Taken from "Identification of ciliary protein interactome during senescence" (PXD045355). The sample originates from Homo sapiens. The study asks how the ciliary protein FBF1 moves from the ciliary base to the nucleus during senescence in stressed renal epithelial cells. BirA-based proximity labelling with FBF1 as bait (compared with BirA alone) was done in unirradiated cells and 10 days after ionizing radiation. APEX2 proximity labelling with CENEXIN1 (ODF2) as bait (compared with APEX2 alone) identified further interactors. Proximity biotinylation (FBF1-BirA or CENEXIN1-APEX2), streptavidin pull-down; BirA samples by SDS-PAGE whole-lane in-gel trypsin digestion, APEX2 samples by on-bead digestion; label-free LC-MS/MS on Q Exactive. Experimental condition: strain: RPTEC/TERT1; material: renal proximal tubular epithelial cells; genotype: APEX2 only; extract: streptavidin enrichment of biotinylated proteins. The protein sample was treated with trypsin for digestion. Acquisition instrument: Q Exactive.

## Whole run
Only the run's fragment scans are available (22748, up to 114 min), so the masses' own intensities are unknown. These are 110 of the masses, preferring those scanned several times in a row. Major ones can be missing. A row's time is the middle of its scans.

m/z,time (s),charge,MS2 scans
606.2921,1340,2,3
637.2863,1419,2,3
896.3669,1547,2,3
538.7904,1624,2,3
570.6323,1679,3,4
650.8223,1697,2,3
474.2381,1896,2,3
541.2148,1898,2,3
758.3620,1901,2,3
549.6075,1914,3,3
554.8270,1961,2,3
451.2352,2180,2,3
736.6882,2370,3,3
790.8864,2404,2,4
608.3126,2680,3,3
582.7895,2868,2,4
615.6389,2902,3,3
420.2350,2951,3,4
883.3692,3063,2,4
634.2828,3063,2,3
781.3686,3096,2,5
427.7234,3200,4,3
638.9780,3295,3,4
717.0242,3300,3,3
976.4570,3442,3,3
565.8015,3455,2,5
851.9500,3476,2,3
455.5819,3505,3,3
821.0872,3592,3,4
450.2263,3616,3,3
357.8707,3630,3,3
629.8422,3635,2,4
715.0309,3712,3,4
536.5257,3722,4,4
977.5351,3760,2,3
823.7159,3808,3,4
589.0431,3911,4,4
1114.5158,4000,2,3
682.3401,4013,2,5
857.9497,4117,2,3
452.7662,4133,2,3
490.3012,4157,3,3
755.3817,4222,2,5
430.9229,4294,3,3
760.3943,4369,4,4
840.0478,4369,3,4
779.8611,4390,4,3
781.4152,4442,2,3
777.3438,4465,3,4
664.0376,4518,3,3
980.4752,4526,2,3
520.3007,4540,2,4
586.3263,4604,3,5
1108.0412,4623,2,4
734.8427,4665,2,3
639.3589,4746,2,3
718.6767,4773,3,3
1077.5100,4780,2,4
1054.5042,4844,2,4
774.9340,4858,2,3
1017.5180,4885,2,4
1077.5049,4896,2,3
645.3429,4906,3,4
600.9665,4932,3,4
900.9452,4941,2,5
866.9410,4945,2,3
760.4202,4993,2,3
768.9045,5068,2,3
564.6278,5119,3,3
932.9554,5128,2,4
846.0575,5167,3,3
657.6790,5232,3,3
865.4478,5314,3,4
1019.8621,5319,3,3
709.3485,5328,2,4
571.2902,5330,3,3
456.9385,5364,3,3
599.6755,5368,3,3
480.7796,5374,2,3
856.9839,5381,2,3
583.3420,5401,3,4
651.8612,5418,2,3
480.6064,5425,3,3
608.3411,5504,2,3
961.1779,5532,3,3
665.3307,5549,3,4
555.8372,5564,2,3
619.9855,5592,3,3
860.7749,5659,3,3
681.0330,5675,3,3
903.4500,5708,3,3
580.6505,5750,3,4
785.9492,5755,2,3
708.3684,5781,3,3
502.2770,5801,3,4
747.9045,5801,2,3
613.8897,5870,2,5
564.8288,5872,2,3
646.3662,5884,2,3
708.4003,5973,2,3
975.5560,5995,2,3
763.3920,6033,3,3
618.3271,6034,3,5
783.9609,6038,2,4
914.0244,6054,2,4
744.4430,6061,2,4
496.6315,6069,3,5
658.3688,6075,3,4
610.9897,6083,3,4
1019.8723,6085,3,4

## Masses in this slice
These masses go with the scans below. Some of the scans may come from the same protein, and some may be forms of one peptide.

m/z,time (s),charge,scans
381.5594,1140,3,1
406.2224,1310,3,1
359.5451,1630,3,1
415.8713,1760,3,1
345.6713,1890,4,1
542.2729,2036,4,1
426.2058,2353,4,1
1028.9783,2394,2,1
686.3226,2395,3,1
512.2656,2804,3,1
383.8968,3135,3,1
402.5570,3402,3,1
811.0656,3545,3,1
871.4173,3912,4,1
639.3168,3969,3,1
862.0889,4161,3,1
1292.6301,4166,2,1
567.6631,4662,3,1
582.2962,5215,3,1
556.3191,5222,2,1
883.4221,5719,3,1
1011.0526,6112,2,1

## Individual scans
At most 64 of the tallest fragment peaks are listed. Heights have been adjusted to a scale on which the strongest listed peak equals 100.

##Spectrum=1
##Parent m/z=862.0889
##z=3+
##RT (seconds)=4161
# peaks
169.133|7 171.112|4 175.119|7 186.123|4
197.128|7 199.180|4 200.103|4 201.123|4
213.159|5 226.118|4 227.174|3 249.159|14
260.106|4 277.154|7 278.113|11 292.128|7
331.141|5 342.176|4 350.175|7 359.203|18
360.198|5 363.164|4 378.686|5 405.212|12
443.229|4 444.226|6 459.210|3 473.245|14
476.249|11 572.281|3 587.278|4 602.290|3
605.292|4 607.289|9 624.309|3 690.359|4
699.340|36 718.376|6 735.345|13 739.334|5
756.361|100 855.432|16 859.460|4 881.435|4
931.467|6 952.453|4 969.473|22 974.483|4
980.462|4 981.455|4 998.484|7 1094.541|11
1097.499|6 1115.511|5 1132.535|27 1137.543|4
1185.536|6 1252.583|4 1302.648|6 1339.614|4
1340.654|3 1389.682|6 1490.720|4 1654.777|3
Proposed peptide: LYQAMQPVYTSGIYNVGPENPSR
Probability: 99%
From: Tensin-3 (TNS3, Q68CZ2)
Annotation: {"169.133": "internal PV-CO", "171.112": "internal GI", "175.119": "y1", "197.128": "internal PV", "200.103": "internal QA", "226.118": "internal QP", "249.159": "a2", "260.106": "internal MQ", "277.154": "b2", "278.113": "internal YN", "292.128": "internal YQ", "331.141": "internal QAM", "342.176": "y3-NH3", "350.175": "y6^2+", "359.203": "y3", "363.164": "internal YQA", "378.686": "y7^2+", "405.212": "b3", "473.245": "y4", "476.249": "b4", "602.290": "y5", "605.292": "internal PVYTSG", "607.289": "b5", "699.340": "y6", "735.345": "b6", "739.334": "y7-NH3", "756.361": "y7", "855.432": "y8", "931.467": "b8", "952.453": "y9-NH3", "969.473": "y9", "1094.541": "b9", "1115.511": "y10-NH3", "1132.535": "y10", "1302.648": "y12", "1389.682": "y13", "1490.720": "y14"}

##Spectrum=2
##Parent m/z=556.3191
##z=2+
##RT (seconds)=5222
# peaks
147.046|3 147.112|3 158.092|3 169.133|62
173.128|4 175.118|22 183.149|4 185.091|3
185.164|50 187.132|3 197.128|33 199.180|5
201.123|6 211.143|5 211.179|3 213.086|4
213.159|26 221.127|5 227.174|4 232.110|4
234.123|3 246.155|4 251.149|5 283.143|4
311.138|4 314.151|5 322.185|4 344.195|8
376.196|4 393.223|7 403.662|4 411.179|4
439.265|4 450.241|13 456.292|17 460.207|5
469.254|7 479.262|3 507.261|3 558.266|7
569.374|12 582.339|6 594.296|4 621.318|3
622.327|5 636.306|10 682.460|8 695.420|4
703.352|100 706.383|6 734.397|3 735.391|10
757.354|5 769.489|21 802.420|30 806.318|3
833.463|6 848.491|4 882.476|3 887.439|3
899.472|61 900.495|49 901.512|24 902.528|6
Proposed peptide: VLPVFYFAR
Probability: 99%
From: Ubiquitin carboxyl-terminal hydrolase 19 (USP19, O94966)
Annotation: {"158.092": "y1-NH3", "169.133": "internal PV-CO", "175.118": "y1", "183.149": "internal LP-CO", "185.164": "a2", "197.128": "internal PV", "211.143": "internal LP", "213.159": "b2", "246.155": "y2", "283.143": "internal FY-CO", "311.138": "internal FY", "344.195": "internal PVF", "376.196": "y3-NH3", "393.223": "y3", "450.241": "y7^2+", "507.261": "internal PVFY", "703.352": "y5", "802.420": "y6", "899.472": "y7"}

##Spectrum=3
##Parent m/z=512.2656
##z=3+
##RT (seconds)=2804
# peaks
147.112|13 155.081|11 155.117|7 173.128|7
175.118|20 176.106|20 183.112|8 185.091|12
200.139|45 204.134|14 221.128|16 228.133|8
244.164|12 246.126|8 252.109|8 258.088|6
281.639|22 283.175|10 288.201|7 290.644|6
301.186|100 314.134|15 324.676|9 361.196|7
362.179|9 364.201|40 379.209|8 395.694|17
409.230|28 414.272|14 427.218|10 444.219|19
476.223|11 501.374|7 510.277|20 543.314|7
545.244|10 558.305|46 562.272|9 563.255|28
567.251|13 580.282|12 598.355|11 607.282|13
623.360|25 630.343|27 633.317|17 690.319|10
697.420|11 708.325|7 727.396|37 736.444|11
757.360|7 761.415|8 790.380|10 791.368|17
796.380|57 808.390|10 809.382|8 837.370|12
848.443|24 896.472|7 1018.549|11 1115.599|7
Proposed peptide: QLHNSLDPSELPGK
Probability: 99%
From: Leucine zipper protein 1 (LUZP1, Q86V48)
Annotation: {"147.112": "y1", "155.081": "internal PG", "185.091": "internal PS", "204.134": "y2", "252.109": "internal HN", "281.639": "b5-H2O^2+", "283.175": "y3-H2O", "290.644": "b5^2+", "301.186": "y3", "314.134": "internal PSE", "361.196": "b3-H2O", "362.179": "b3-NH3", "364.201": "y7^2+", "379.209": "b3", "395.694": "b7-H2O^2+", "414.272": "y4", "427.218": "internal PSEL", "444.219": "b8-H2O^2+", "476.223": "b4-NH3", "543.314": "y5", "562.272": "b5-H2O", "563.255": "b5-NH3", "580.282": "b5", "630.343": "y6", "727.396": "y7", "790.380": "b7-H2O", "791.368": "b7-NH3", "808.390": "b7"}

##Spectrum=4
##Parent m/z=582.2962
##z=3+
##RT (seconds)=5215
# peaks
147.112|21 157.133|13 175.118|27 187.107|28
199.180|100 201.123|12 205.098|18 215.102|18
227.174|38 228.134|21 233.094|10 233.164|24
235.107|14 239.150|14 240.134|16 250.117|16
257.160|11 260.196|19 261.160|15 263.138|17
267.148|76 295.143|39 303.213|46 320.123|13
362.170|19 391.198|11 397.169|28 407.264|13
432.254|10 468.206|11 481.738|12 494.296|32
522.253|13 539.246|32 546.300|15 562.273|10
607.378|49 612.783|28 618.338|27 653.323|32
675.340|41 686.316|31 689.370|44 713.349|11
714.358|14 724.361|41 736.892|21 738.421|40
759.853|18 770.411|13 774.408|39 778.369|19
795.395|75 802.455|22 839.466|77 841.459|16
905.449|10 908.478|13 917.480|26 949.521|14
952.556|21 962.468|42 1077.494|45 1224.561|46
Proposed peptide: LIFFFDGMVEQDKR
Probability: 99%
From: Constitutive coactivator of peroxisome proliferator-activated receptor gamma (FAM120B, Q96EK7)
Annotation: {"175.118": "y1", "199.180": "a2", "227.174": "b2", "303.213": "y2", "320.123": "internal FDG", "481.738": "y8^2+", "539.246": "y9^2+", "546.300": "y4", "612.783": "y10^2+", "675.340": "y5", "686.316": "y11^2+", "759.853": "y12^2+", "774.408": "y6", "905.449": "y7", "962.468": "y8", "1077.494": "y9", "1224.561": "y10"}
Probably co-isolated: KQPPSDAALTMLSFIK (3+), giving y1 147.112, b2 257.160, y2 260.196, y3 407.264, y4 494.296, y5 607.378, b6 653.323, b7 724.361, y6 738.421, b8 795.395, y7 839.466, b9 908.478

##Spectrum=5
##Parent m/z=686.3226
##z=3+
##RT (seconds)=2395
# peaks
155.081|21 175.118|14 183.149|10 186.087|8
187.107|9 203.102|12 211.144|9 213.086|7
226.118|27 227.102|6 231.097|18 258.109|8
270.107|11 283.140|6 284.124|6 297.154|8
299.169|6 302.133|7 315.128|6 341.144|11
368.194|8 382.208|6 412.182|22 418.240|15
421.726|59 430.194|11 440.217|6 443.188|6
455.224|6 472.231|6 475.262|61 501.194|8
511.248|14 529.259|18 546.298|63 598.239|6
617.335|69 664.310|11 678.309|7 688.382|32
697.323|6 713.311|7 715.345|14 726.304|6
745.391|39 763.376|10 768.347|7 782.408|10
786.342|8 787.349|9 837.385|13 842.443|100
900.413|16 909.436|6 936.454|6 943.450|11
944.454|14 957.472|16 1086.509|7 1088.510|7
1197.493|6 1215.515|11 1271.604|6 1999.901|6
Proposed peptide: TEAGAVGEAGGAEDPGAAAGGSVR
Probability: 99%
From: Nonsense-mediated mRNA decay factor SMG8 (SMG8, Q8ND04)
Annotation: {"155.081": "internal PG", "175.118": "y1", "186.087": "internal AGG", "187.107": "internal SV", "203.102": "a2", "213.086": "b2-H2O", "226.118": "internal PGA", "231.097": "b2", "258.109": "internal EAG", "270.107": "internal DPG", "284.124": "b3-H2O", "297.154": "internal PGAA", "299.169": "internal AGAV", "302.133": "b3", "315.128": "internal GEAG", "341.144": "b4-H2O", "368.194": "internal PGAAA", "412.182": "b5-H2O", "418.240": "y4", "421.726": "y10^2+", "430.194": "b5", "475.262": "y5", "511.248": "b6-H2O", "529.259": "b6", "546.298": "y6", "617.335": "y7", "688.382": "y8", "697.323": "b8-H2O", "745.391": "y9", "768.347": "b9-H2O", "842.443": "y10", "900.413": "b11", "957.472": "y11", "1086.509": "y12", "1197.493": "b14-H2O", "1215.515": "b14", "1271.604": "y15"}

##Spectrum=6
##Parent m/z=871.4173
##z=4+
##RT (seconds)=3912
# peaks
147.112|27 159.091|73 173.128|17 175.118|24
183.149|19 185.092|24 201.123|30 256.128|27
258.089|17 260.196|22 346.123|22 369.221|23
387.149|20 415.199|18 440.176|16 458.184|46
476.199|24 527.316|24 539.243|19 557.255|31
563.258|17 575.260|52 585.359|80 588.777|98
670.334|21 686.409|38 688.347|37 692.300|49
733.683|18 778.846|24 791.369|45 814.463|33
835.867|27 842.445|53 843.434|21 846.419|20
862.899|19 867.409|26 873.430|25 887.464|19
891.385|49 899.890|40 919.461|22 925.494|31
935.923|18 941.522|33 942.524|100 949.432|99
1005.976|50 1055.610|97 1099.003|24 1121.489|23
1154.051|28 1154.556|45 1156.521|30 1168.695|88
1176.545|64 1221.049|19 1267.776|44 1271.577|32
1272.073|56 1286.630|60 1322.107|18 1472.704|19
Proposed peptide: KPLSTPSMVTEDWLVQNHQDPC(+57.02)KVEEVC(+57.02)R
Probability: 99%
From: Nuclear receptor coactivator 4 (NCOA4, Q13772)
Annotation: {"159.091": "immonium W", "173.128": "internal LS-CO", "175.118": "y1", "185.092": "internal PS", "201.123": "internal LS", "258.089": "internal PC(+57.02)", "346.123": "internal TED", "415.199": "internal DWL", "527.316": "b5", "563.258": "y4", "588.777": "y9^2+", "692.300": "y5", "778.846": "y12^2+", "791.369": "y6", "835.867": "y13^2+", "842.445": "b8", "891.385": "y14-NH3^2+", "899.890": "y14^2+", "919.461": "y7", "949.432": "y15^2+", "1005.976": "y16^2+", "1099.003": "y17^2+", "1154.051": "b20^2+", "1154.556": "b20^2+ iso1", "1156.521": "y18^2+", "1176.545": "y9", "1221.049": "y19^2+", "1271.577": "y20^2+", "1272.073": "y20^2+ iso1", "1286.630": "b12", "1472.704": "b13"}
Probably co-isolated: DTTSAVLIQQTPEVIK (2+), giving y1 147.112, y2 260.196, b5 476.199, y5 585.359, y6 686.409, b7 688.347, y7 814.463, y8 942.524, y9 1055.610, y10 1168.695

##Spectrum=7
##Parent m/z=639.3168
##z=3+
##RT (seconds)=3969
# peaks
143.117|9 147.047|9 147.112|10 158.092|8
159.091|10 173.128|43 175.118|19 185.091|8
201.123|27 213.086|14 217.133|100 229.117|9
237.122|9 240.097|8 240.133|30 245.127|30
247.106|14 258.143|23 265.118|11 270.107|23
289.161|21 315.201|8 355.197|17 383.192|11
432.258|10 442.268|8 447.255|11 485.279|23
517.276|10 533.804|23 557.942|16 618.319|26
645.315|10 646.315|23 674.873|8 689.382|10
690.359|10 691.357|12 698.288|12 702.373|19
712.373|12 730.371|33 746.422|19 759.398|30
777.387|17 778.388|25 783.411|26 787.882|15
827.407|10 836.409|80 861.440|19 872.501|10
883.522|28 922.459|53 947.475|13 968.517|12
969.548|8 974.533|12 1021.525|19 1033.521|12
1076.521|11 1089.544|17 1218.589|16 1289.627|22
Proposed peptide: PFPDGLAEDIDKGEVSAR
Probability: 90%
Annotation: {"158.092": "y1-NH3", "175.118": "y1", "217.133": "a2", "240.133": "internal VSA-H2O", "245.127": "b2", "258.143": "internal VSA", "270.107": "internal PDG", "383.192": "internal PDGL", "432.258": "y4", "557.942": "y16^3+", "618.319": "y6", "645.315": "y12^2+", "730.371": "y14^2+", "746.422": "y7", "787.882": "y15^2+", "836.409": "y16^2+", "861.440": "y8", "974.533": "y9", "1089.544": "y10", "1218.589": "y11", "1289.627": "y12"}

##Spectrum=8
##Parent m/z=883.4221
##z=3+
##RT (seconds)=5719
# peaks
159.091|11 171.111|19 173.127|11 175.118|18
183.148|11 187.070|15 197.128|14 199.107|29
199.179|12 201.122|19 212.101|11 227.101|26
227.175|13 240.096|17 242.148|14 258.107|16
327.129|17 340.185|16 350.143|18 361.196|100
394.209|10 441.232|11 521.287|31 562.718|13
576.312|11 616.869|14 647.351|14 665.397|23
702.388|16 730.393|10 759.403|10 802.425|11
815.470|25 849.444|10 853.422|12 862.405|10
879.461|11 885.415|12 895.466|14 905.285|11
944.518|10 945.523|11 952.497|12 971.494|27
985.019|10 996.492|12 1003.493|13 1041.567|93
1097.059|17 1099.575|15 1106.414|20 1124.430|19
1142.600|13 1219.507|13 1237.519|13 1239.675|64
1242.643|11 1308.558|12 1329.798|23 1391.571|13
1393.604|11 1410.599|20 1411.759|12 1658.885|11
Proposed peptide: EGAC(+57.02)EDPHDLLATPTPELLLDWR
Probability: 90%
From: Ubiquitin carboxyl-terminal hydrolase 19 (USP19, O94966)
Annotation: {"159.091": "immonium W", "171.111": "internal TP-CO", "175.118": "y1", "187.070": "b2", "199.107": "internal TP", "199.179": "internal LL-CO", "227.101": "internal PE", "227.175": "internal LL", "240.096": "b3-H2O", "258.107": "b3", "340.185": "internal PEL", "350.143": "internal DPH", "361.196": "y2", "441.232": "internal TPEL", "521.287": "y8^2+", "562.718": "b10^2+", "576.312": "internal PHDLL", "647.351": "internal PHDLLA", "702.388": "y5", "815.470": "y6", "944.518": "y7", "945.523": "y7 iso1", "985.019": "y17-H2O^2+", "1041.567": "y8", "1106.414": "b10-H2O", "1124.430": "b10", "1142.600": "y9", "1219.507": "b11-H2O", "1237.519": "b11", "1239.675": "y10", "1308.558": "b12", "1391.571": "b13-H2O", "1411.759": "y12"}

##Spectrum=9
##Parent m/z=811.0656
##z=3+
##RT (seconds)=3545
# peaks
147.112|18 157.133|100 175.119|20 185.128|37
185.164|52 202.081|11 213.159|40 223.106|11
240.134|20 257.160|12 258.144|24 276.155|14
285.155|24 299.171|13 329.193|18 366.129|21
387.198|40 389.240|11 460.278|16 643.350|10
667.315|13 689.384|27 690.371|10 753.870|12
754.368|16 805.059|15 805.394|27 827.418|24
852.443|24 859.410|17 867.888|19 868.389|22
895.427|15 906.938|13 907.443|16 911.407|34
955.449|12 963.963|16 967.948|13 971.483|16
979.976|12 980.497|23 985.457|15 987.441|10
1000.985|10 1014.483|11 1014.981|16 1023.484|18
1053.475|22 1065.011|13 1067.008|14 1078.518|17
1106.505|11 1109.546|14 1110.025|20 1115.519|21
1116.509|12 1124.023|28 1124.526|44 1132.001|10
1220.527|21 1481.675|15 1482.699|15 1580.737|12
Proposed peptide: AINSSGLAHVENEEQYTQALEK
Probability: 99%
From: Arf-GAP with SH3 domain, ANK repeat and PH domain-containing protein 2 (ASAP2, O43150)
Annotation: {"147.112": "y1", "157.133": "a2", "185.128": "b2", "202.081": "internal NS", "258.144": "y2-H2O", "276.155": "y2", "299.171": "b3", "389.240": "y3", "460.278": "y4", "643.350": "b7", "689.384": "y6", "805.059": "precursor-H2O^3+", "805.394": "precursor-NH3^3+", "852.443": "y7", "859.410": "y14^2+", "979.976": "y17^2+", "980.497": "y8", "1014.483": "y18-H2O^2+", "1014.981": "y18-NH3^2+", "1023.484": "y18^2+", "1067.008": "y19^2+", "1078.518": "b20^2+", "1109.546": "y9", "1115.519": "y20-NH3^2+", "1124.023": "y20^2+", "1124.526": "y20^2+ iso1", "1481.675": "y12", "1580.737": "y13"}

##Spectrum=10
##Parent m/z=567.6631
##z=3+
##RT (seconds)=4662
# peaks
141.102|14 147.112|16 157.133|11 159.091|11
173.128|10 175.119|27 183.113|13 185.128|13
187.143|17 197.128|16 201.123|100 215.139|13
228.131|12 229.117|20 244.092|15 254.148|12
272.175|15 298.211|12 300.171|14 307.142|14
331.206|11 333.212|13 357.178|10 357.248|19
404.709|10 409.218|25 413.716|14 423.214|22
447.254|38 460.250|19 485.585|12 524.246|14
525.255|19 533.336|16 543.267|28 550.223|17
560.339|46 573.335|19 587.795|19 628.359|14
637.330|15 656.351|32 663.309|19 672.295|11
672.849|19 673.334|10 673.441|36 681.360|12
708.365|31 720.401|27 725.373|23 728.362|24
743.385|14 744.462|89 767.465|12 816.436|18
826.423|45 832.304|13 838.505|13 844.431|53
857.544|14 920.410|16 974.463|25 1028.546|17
Proposed peptide: ARPMSLSTIAILNSVK
Probability: 99%
From: Condensin-2 complex subunit D3 (NCAPD3, P42695)
Annotation: {"147.112": "y1", "298.211": "internal IAI", "333.212": "y3", "413.716": "b8-H2O^2+", "447.254": "y4", "525.255": "b5-H2O", "543.267": "b5", "560.339": "y5", "628.359": "a6", "656.351": "b6", "725.373": "b7-H2O", "743.385": "b7", "744.462": "y7", "816.436": "a8", "826.423": "b8-H2O", "844.431": "b8", "857.544": "y8", "1028.546": "b10"}

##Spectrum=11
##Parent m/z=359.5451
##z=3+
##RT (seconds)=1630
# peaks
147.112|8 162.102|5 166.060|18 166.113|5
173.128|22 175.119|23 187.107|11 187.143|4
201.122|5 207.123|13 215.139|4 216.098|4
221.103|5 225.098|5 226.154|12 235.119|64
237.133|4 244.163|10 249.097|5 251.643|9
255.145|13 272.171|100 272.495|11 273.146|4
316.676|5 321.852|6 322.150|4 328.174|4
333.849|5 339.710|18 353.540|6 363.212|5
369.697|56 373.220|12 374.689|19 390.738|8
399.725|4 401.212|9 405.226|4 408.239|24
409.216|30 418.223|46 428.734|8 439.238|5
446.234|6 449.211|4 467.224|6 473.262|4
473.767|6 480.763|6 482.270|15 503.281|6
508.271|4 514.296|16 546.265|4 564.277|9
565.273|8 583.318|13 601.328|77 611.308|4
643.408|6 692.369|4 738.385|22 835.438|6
Proposed peptide: LKPHSLEPR
Probability: 99%
From: RING finger protein unkempt homolog (UNK, Q9C0B0)
Annotation: {"173.128": "internal SL-CO", "175.119": "y1", "201.122": "internal SL", "207.123": "internal PH-CO", "225.098": "internal HS", "226.154": "internal KP", "235.119": "internal PH", "255.145": "y2-NH3", "272.171": "y2", "322.150": "internal PHS", "353.540": "precursor-H2O^3+", "363.212": "internal KPH", "369.697": "y6^2+", "401.212": "y3", "409.216": "y7-H2O^2+", "418.223": "y7^2+", "467.224": "internal HSLE", "473.262": "y8-H2O^2+", "482.270": "y8^2+", "514.296": "y4", "564.277": "internal PHSLE", "583.318": "y5-H2O", "601.328": "y5", "738.385": "y6", "835.438": "y7"}

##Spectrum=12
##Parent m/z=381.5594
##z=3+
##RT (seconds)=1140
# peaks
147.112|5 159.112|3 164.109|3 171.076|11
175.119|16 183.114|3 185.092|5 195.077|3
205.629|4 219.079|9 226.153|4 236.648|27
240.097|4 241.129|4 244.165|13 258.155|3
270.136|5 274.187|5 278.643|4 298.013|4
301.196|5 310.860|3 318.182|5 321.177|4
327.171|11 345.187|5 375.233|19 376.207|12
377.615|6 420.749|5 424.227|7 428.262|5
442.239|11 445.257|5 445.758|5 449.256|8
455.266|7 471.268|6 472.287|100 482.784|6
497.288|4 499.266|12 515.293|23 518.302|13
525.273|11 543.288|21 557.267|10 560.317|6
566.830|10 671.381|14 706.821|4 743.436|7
Proposed peptide: RTPSTKPTVR
Probability: 99%
From: Protein MTSS 2 (MTSS2, Q765P7)
Annotation: {"175.119": "y1", "185.092": "internal PS", "226.153": "internal KP", "236.648": "y4^2+", "241.129": "b2-NH3", "258.155": "b2", "274.187": "y2", "375.233": "y3", "376.207": "b7-NH3^2+", "424.227": "b4-H2O", "442.239": "b4", "455.266": "y4-NH3", "472.287": "y4", "515.293": "a5", "525.273": "b5-H2O", "543.288": "b5", "671.381": "b6"}

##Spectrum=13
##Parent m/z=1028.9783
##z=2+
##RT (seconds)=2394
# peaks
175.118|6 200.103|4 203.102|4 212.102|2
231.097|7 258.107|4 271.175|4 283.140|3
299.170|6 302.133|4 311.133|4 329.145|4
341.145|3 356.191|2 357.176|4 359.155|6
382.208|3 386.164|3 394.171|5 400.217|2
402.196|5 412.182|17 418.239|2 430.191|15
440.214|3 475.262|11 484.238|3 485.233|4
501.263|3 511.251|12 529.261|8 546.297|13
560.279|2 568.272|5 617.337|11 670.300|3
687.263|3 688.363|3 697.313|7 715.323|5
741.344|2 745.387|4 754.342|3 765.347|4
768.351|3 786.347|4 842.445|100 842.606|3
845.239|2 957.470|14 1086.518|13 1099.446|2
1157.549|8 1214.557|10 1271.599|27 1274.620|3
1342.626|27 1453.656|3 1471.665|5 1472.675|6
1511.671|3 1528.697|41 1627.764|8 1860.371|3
The same neutral mass as scan 5, at another charge and at about the same time. The peaks in common include that scan's y5, y6, y7, y9, y10, y11, y12 and y15.
Proposed peptide: TEAGAVGEAGGAEDPGAAAGGSVR
Probability: 99%
From: Nonsense-mediated mRNA decay factor SMG8 (SMG8, Q8ND04)
Annotation: {"175.118": "y1", "200.103": "internal AGA", "203.102": "a2", "231.097": "b2", "258.107": "internal EAG", "299.170": "internal AGAV", "302.133": "b3", "329.145": "internal EAGA", "341.145": "b4-H2O", "357.176": "internal AVGE", "359.155": "b4", "402.196": "a5", "412.182": "b5-H2O", "418.239": "y4", "430.191": "b5", "475.262": "y5", "501.263": "a6", "511.251": "b6-H2O", "529.261": "b6", "546.297": "y6", "568.272": "b7-H2O", "617.337": "y7", "688.363": "y8", "697.313": "b8-H2O", "715.323": "b8", "745.387": "y9", "768.351": "b9-H2O", "842.445": "y10", "957.470": "y11", "1086.518": "y12", "1157.549": "y13", "1214.557": "y14", "1271.599": "y15", "1342.626": "y16", "1453.656": "y17-H2O", "1471.665": "y17", "1472.675": "y17 iso1", "1511.671": "b18", "1528.697": "y18", "1627.764": "y19"}

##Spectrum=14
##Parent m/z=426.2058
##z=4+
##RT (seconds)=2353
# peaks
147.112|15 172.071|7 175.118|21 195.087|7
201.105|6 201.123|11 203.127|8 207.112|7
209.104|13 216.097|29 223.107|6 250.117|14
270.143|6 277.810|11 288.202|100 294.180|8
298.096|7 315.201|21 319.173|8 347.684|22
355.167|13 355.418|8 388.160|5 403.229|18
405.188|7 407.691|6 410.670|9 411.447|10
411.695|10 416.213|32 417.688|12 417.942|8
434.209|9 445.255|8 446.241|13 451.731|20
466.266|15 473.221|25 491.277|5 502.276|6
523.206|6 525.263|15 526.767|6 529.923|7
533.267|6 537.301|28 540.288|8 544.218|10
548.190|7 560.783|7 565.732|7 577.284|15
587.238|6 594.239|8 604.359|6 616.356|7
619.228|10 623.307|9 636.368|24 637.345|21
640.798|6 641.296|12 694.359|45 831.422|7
Proposed peptide: NGLHC(+57.02)AFAHGPHDLR
Probability: 99%
From: RING finger protein unkempt homolog (UNK, Q9C0B0)
Annotation: {"172.071": "b2", "175.118": "y1", "195.087": "internal HG", "209.104": "internal AH", "277.810": "y7^3+", "288.202": "y2", "298.096": "internal HC(+57.02)", "319.173": "y5^2+", "347.684": "y6^2+", "355.167": "y12^4+", "355.418": "y12^4+ iso1", "403.229": "y3", "405.188": "b4-NH3", "416.213": "y7^2+", "451.731": "y8^2+", "473.221": "y12^3+", "525.263": "y9^2+", "529.923": "y14^3+", "540.288": "y4", "560.783": "y10^2+", "637.345": "y5", "640.798": "y11^2+", "694.359": "y6", "831.422": "y7"}

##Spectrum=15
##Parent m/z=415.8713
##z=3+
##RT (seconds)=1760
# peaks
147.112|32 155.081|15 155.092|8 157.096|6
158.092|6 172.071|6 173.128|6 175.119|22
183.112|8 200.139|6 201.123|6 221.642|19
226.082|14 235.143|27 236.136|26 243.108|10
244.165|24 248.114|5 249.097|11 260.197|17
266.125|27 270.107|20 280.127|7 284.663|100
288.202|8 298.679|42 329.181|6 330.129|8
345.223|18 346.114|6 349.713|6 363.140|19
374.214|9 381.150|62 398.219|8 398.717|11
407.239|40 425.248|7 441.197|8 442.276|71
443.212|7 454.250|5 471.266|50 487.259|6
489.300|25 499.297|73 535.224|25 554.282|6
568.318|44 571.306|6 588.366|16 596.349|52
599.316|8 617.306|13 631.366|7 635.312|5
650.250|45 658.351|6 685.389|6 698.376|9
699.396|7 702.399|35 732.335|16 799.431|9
Proposed peptide: HQDPGDPGPGIR
Probability: 99%
From: Nonsense-mediated mRNA decay factor SMG8 (SMG8, Q8ND04)
Annotation: {"155.081": "internal PG", "158.092": "y1-NH3", "175.119": "y1", "221.642": "y4^2+", "248.114": "b2-H2O", "249.097": "b2-NH3", "266.125": "b2", "270.107": "internal DPG", "288.202": "y2", "298.679": "y6^2+", "345.223": "y3", "363.140": "b3-H2O", "381.150": "b3", "425.248": "y4-NH3", "442.276": "y4", "499.297": "y5", "535.224": "b5", "596.349": "y6", "650.250": "b6"}

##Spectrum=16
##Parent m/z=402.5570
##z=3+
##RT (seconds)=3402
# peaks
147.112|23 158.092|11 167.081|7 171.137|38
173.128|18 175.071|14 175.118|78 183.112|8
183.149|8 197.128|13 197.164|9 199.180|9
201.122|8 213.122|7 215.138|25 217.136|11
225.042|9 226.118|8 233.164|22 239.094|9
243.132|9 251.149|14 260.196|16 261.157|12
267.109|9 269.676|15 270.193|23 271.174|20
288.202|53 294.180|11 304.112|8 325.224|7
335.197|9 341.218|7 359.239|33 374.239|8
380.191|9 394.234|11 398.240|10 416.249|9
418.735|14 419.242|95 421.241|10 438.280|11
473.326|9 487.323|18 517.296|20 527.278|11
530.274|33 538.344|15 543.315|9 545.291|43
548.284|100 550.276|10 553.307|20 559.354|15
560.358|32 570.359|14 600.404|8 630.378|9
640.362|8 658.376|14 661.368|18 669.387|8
Proposed peptide: KISSELEMLR
Probability: 99%
From: Leucine zipper protein 1 (LUZP1, Q86V48)
Annotation: {"158.092": "y1-NH3", "173.128": "internal IS-CO", "175.071": "internal SS", "175.118": "y1", "183.112": "internal IS-H2O", "201.122": "internal IS", "215.138": "internal EL-CO", "243.132": "internal EL", "270.193": "y2-H2O", "271.174": "y2-NH3", "288.202": "y2", "304.112": "internal SSE", "398.240": "b4-H2O", "416.249": "b4", "419.242": "y3", "517.296": "a5", "527.278": "b5-H2O", "530.274": "y4-H2O", "545.291": "b5", "548.284": "y4", "630.378": "a6", "640.362": "b6-H2O", "658.376": "b6", "661.368": "y5"}

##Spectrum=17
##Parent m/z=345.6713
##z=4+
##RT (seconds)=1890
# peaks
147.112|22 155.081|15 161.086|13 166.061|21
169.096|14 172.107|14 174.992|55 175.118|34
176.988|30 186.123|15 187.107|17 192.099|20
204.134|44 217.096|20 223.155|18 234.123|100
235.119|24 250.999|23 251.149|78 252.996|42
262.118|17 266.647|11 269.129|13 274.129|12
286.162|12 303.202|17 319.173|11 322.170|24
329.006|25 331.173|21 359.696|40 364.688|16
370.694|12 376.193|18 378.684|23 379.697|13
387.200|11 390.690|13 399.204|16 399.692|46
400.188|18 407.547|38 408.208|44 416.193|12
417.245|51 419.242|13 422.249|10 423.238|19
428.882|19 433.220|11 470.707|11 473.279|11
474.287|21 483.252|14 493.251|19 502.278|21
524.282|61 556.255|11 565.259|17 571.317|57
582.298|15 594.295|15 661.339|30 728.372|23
Proposed peptide: LHPGC(+57.02)GPHTTFR
Probability: 99%
From: Ubiquitin carboxyl-terminal hydrolase 19 (USP19, O94966)
Annotation: {"175.118": "y1", "223.155": "a2", "251.149": "b2", "274.129": "b5-H2O^2+", "322.170": "y5-H2O^2+", "331.173": "y5^2+", "370.694": "y6-H2O^2+", "379.697": "y6^2+", "399.204": "y7-H2O^2+", "399.692": "y7-NH3^2+", "408.208": "y7^2+", "423.238": "y3", "524.282": "y4", "556.255": "y10-H2O^2+", "565.259": "b5", "661.339": "y5"}

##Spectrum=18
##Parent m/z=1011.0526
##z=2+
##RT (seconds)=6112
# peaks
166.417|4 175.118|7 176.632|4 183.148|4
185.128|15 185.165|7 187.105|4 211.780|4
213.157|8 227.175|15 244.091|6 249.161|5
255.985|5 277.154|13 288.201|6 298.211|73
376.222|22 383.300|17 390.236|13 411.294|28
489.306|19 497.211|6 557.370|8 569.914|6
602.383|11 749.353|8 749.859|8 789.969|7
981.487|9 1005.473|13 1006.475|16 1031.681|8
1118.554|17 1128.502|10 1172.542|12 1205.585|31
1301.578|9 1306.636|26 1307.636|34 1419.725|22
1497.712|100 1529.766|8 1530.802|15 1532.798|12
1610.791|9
Proposed peptide: VLYLLLTSIC(+57.02)DNSQLLR
Probability: 90%
From: Nonsense-mediated mRNA decay factor SMG8 (SMG8, Q8ND04)
Annotation: {"175.118": "y1", "185.165": "a2", "213.157": "b2", "288.201": "y2", "376.222": "b3", "390.236": "internal LYL", "489.306": "b4", "602.383": "b5", "1005.473": "y8", "1006.475": "y8 iso1", "1118.554": "y9", "1205.585": "y10", "1306.636": "y11", "1307.636": "y11 iso1", "1419.725": "y12", "1532.798": "y13"}

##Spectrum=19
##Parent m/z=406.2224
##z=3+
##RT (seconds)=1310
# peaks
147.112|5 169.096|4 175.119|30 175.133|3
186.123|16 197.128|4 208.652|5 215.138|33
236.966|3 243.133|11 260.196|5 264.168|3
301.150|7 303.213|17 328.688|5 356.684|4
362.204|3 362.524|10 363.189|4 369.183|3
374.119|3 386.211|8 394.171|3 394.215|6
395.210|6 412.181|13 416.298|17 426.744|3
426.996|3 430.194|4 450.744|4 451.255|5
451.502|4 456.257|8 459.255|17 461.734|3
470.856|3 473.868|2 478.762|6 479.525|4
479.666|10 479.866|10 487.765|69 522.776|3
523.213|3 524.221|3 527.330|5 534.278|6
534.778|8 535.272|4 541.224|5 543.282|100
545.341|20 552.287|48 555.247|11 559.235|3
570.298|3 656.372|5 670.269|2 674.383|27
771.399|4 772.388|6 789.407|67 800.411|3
Proposed peptide: IEGKDEEIKR
Probability: 99%
From: Leucine zipper protein 1 (LUZP1, Q86V48)
Annotation: {"175.119": "y1", "186.123": "internal GK", "208.652": "y3^2+", "215.138": "a2", "243.133": "b2", "264.168": "y4-H2O^2+", "301.150": "internal GKD", "303.213": "y2", "328.688": "y5-H2O^2+", "374.119": "internal DEE", "395.210": "y6^2+", "416.298": "y3", "430.194": "internal EGKD", "450.744": "y7-NH3^2+", "459.255": "y7^2+", "478.762": "y8-H2O^2+", "487.765": "y8^2+", "527.330": "y4-H2O", "543.282": "b5", "545.341": "y4", "552.287": "y9^2+", "656.372": "y5-H2O", "674.383": "y5", "771.399": "y6-H2O", "772.388": "y6-NH3", "789.407": "y6"}

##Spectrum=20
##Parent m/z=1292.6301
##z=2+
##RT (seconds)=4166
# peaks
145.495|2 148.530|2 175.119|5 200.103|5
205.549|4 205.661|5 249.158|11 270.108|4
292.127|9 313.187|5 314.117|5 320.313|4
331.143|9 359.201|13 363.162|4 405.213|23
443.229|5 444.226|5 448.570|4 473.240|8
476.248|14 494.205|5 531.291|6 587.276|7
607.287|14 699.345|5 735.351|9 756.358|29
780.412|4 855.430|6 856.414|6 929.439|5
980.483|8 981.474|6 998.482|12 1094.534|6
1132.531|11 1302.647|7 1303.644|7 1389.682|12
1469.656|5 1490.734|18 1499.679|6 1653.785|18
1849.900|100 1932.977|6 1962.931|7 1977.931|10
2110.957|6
The same neutral mass as scan 1, at another charge and at about the same time. Recurring here: scan 1's y4, y6, y7, y8, y10, y12, y13 and y14.
Proposed peptide: LYQAMQPVYTSGIYNVGPENPSR
Probability: 99%
From: Tensin-3 (TNS3, Q68CZ2)
Annotation: {"175.119": "y1", "200.103": "internal QA", "249.158": "a2", "292.127": "internal YQ", "331.143": "internal QAM", "359.201": "y3", "405.213": "b3", "473.240": "y4", "476.248": "b4", "494.205": "internal YQAM", "607.287": "b5", "699.345": "y6", "735.351": "b6", "756.358": "y7", "855.430": "y8", "980.483": "y18-H2O^2+", "1094.534": "b9", "1132.531": "y10", "1302.647": "y12", "1303.644": "y12 iso1", "1389.682": "y13", "1490.734": "y14", "1653.785": "y15", "1849.900": "y17", "1977.931": "y18"}

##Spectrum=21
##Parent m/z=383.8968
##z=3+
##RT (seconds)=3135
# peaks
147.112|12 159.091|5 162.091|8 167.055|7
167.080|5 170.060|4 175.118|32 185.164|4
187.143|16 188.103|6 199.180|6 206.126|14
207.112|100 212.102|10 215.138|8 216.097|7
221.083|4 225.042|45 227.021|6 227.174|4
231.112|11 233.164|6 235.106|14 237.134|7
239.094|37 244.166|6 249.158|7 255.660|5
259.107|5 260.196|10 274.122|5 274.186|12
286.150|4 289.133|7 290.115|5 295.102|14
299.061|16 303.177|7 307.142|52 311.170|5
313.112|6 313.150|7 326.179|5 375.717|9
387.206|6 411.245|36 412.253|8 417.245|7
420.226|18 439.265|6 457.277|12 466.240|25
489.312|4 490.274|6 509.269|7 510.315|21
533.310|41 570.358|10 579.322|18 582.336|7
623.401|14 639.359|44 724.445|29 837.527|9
Proposed peptide: PNTLTLVHVR
Probability: 90%
Annotation: {"175.118": "y1", "206.126": "y3^2+", "212.102": "b2", "255.660": "y4^2+", "274.186": "y2", "313.150": "b3", "411.245": "y3", "509.269": "b5-H2O", "510.315": "y4", "623.401": "y5", "724.445": "y6", "837.527": "y7"}

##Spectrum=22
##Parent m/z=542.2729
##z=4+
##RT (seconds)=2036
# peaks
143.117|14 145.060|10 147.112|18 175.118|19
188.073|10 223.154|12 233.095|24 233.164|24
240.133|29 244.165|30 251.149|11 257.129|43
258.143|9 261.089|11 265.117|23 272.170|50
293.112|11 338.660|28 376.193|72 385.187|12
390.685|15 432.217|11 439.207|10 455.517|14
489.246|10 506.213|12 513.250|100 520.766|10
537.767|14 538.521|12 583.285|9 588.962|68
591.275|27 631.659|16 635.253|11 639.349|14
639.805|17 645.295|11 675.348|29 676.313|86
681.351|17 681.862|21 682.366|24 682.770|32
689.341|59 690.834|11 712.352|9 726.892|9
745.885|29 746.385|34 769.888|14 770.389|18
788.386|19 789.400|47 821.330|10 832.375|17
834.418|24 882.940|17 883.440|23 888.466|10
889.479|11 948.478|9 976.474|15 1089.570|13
Proposed peptide: SGEKPEADRNPPVLYHNSR
Probability: 99%
From: Nonsense-mediated mRNA decay factor SMG8 (SMG8, Q8ND04)
Annotation: {"145.060": "b2", "175.118": "y1", "240.133": "internal EK-H2O", "257.129": "y4^2+", "258.143": "internal EK", "338.660": "y5^2+", "376.193": "y3", "513.250": "y4", "537.767": "precursor-H2O^4+", "588.962": "y15^3+", "591.275": "b11^2+", "631.659": "y16^3+", "639.805": "b12^2+", "676.313": "y5", "689.341": "b13^2+", "745.885": "b14^2+", "746.385": "b14^2+ iso1", "769.888": "y13^2+", "770.389": "y13^2+ iso1", "789.400": "y6", "834.418": "y14^2+", "882.940": "y15^2+", "883.440": "y15^2+ iso1", "888.466": "y7"}

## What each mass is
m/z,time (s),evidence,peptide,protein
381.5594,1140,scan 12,RTPSTKPTVR,MTSS2
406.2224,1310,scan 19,IEGKDEEIKR,LUZP1
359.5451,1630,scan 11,LKPHSLEPR,UNK
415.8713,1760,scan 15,HQDPGDPGPGIR,SMG8
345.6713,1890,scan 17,LHPGC(+57.02)GPHTTFR,USP19
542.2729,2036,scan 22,SGEKPEADRNPPVLYHNSR,SMG8
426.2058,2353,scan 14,NGLHC(+57.02)AFAHGPHDLR,UNK
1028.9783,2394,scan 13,TEAGAVGEAGGAEDPGAAAGGSVR,SMG8
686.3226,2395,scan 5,TEAGAVGEAGGAEDPGAAAGGSVR,SMG8
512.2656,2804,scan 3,QLHNSLDPSELPGK,LUZP1
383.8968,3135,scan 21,PNTLTLVHVR,-
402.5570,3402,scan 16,KISSELEMLR,LUZP1
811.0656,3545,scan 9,AINSSGLAHVENEEQYTQALEK,ASAP2
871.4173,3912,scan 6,KPLSTPSMVTEDWLVQNHQDPC(+57.02)KVEEVC(+57.02)R,NCOA4
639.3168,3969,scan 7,PFPDGLAEDIDKGEVSAR,-
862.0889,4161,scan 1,LYQAMQPVYTSGIYNVGPENPSR,TNS3
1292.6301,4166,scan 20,LYQAMQPVYTSGIYNVGPENPSR,TNS3
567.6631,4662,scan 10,ARPMSLSTIAILNSVK,NCAPD3
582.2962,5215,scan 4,LIFFFDGMVEQDKR,FAM120B
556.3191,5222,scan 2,VLPVFYFAR,USP19
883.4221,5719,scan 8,EGAC(+57.02)EDPHDLLATPTPELLLDWR,USP19
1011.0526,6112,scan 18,VLYLLLTSIC(+57.02)DNSQLLR,SMG8

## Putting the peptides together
- Scans 2, 8 and 17: 3 peptides of Ubiquitin carboxyl-terminal hydrolase 19 (USP19, O94966). These scans cover residues 99-121, 334-345 and 682-690 of its 1318 residues.
- Scans 3, 16 and 19: 3 peptides of Leucine zipper protein 1 (LUZP1, Q86V48). These scans cover residues 75-84, 150-159 and 1038-1051 of its 1076 residues.
- Scans 5, 13, 15, 18 and 22: 4 peptides of Nonsense-mediated mRNA decay factor SMG8 (SMG8, Q8ND04). These scans cover residues 82-117, 148-164 and 586-604 of its 991 residues.
- Scans 11 and 14: 2 peptides of RING finger protein unkempt homolog (UNK, Q9C0B0). These scans cover residues 143-157 and 438-446 of its 810 residues.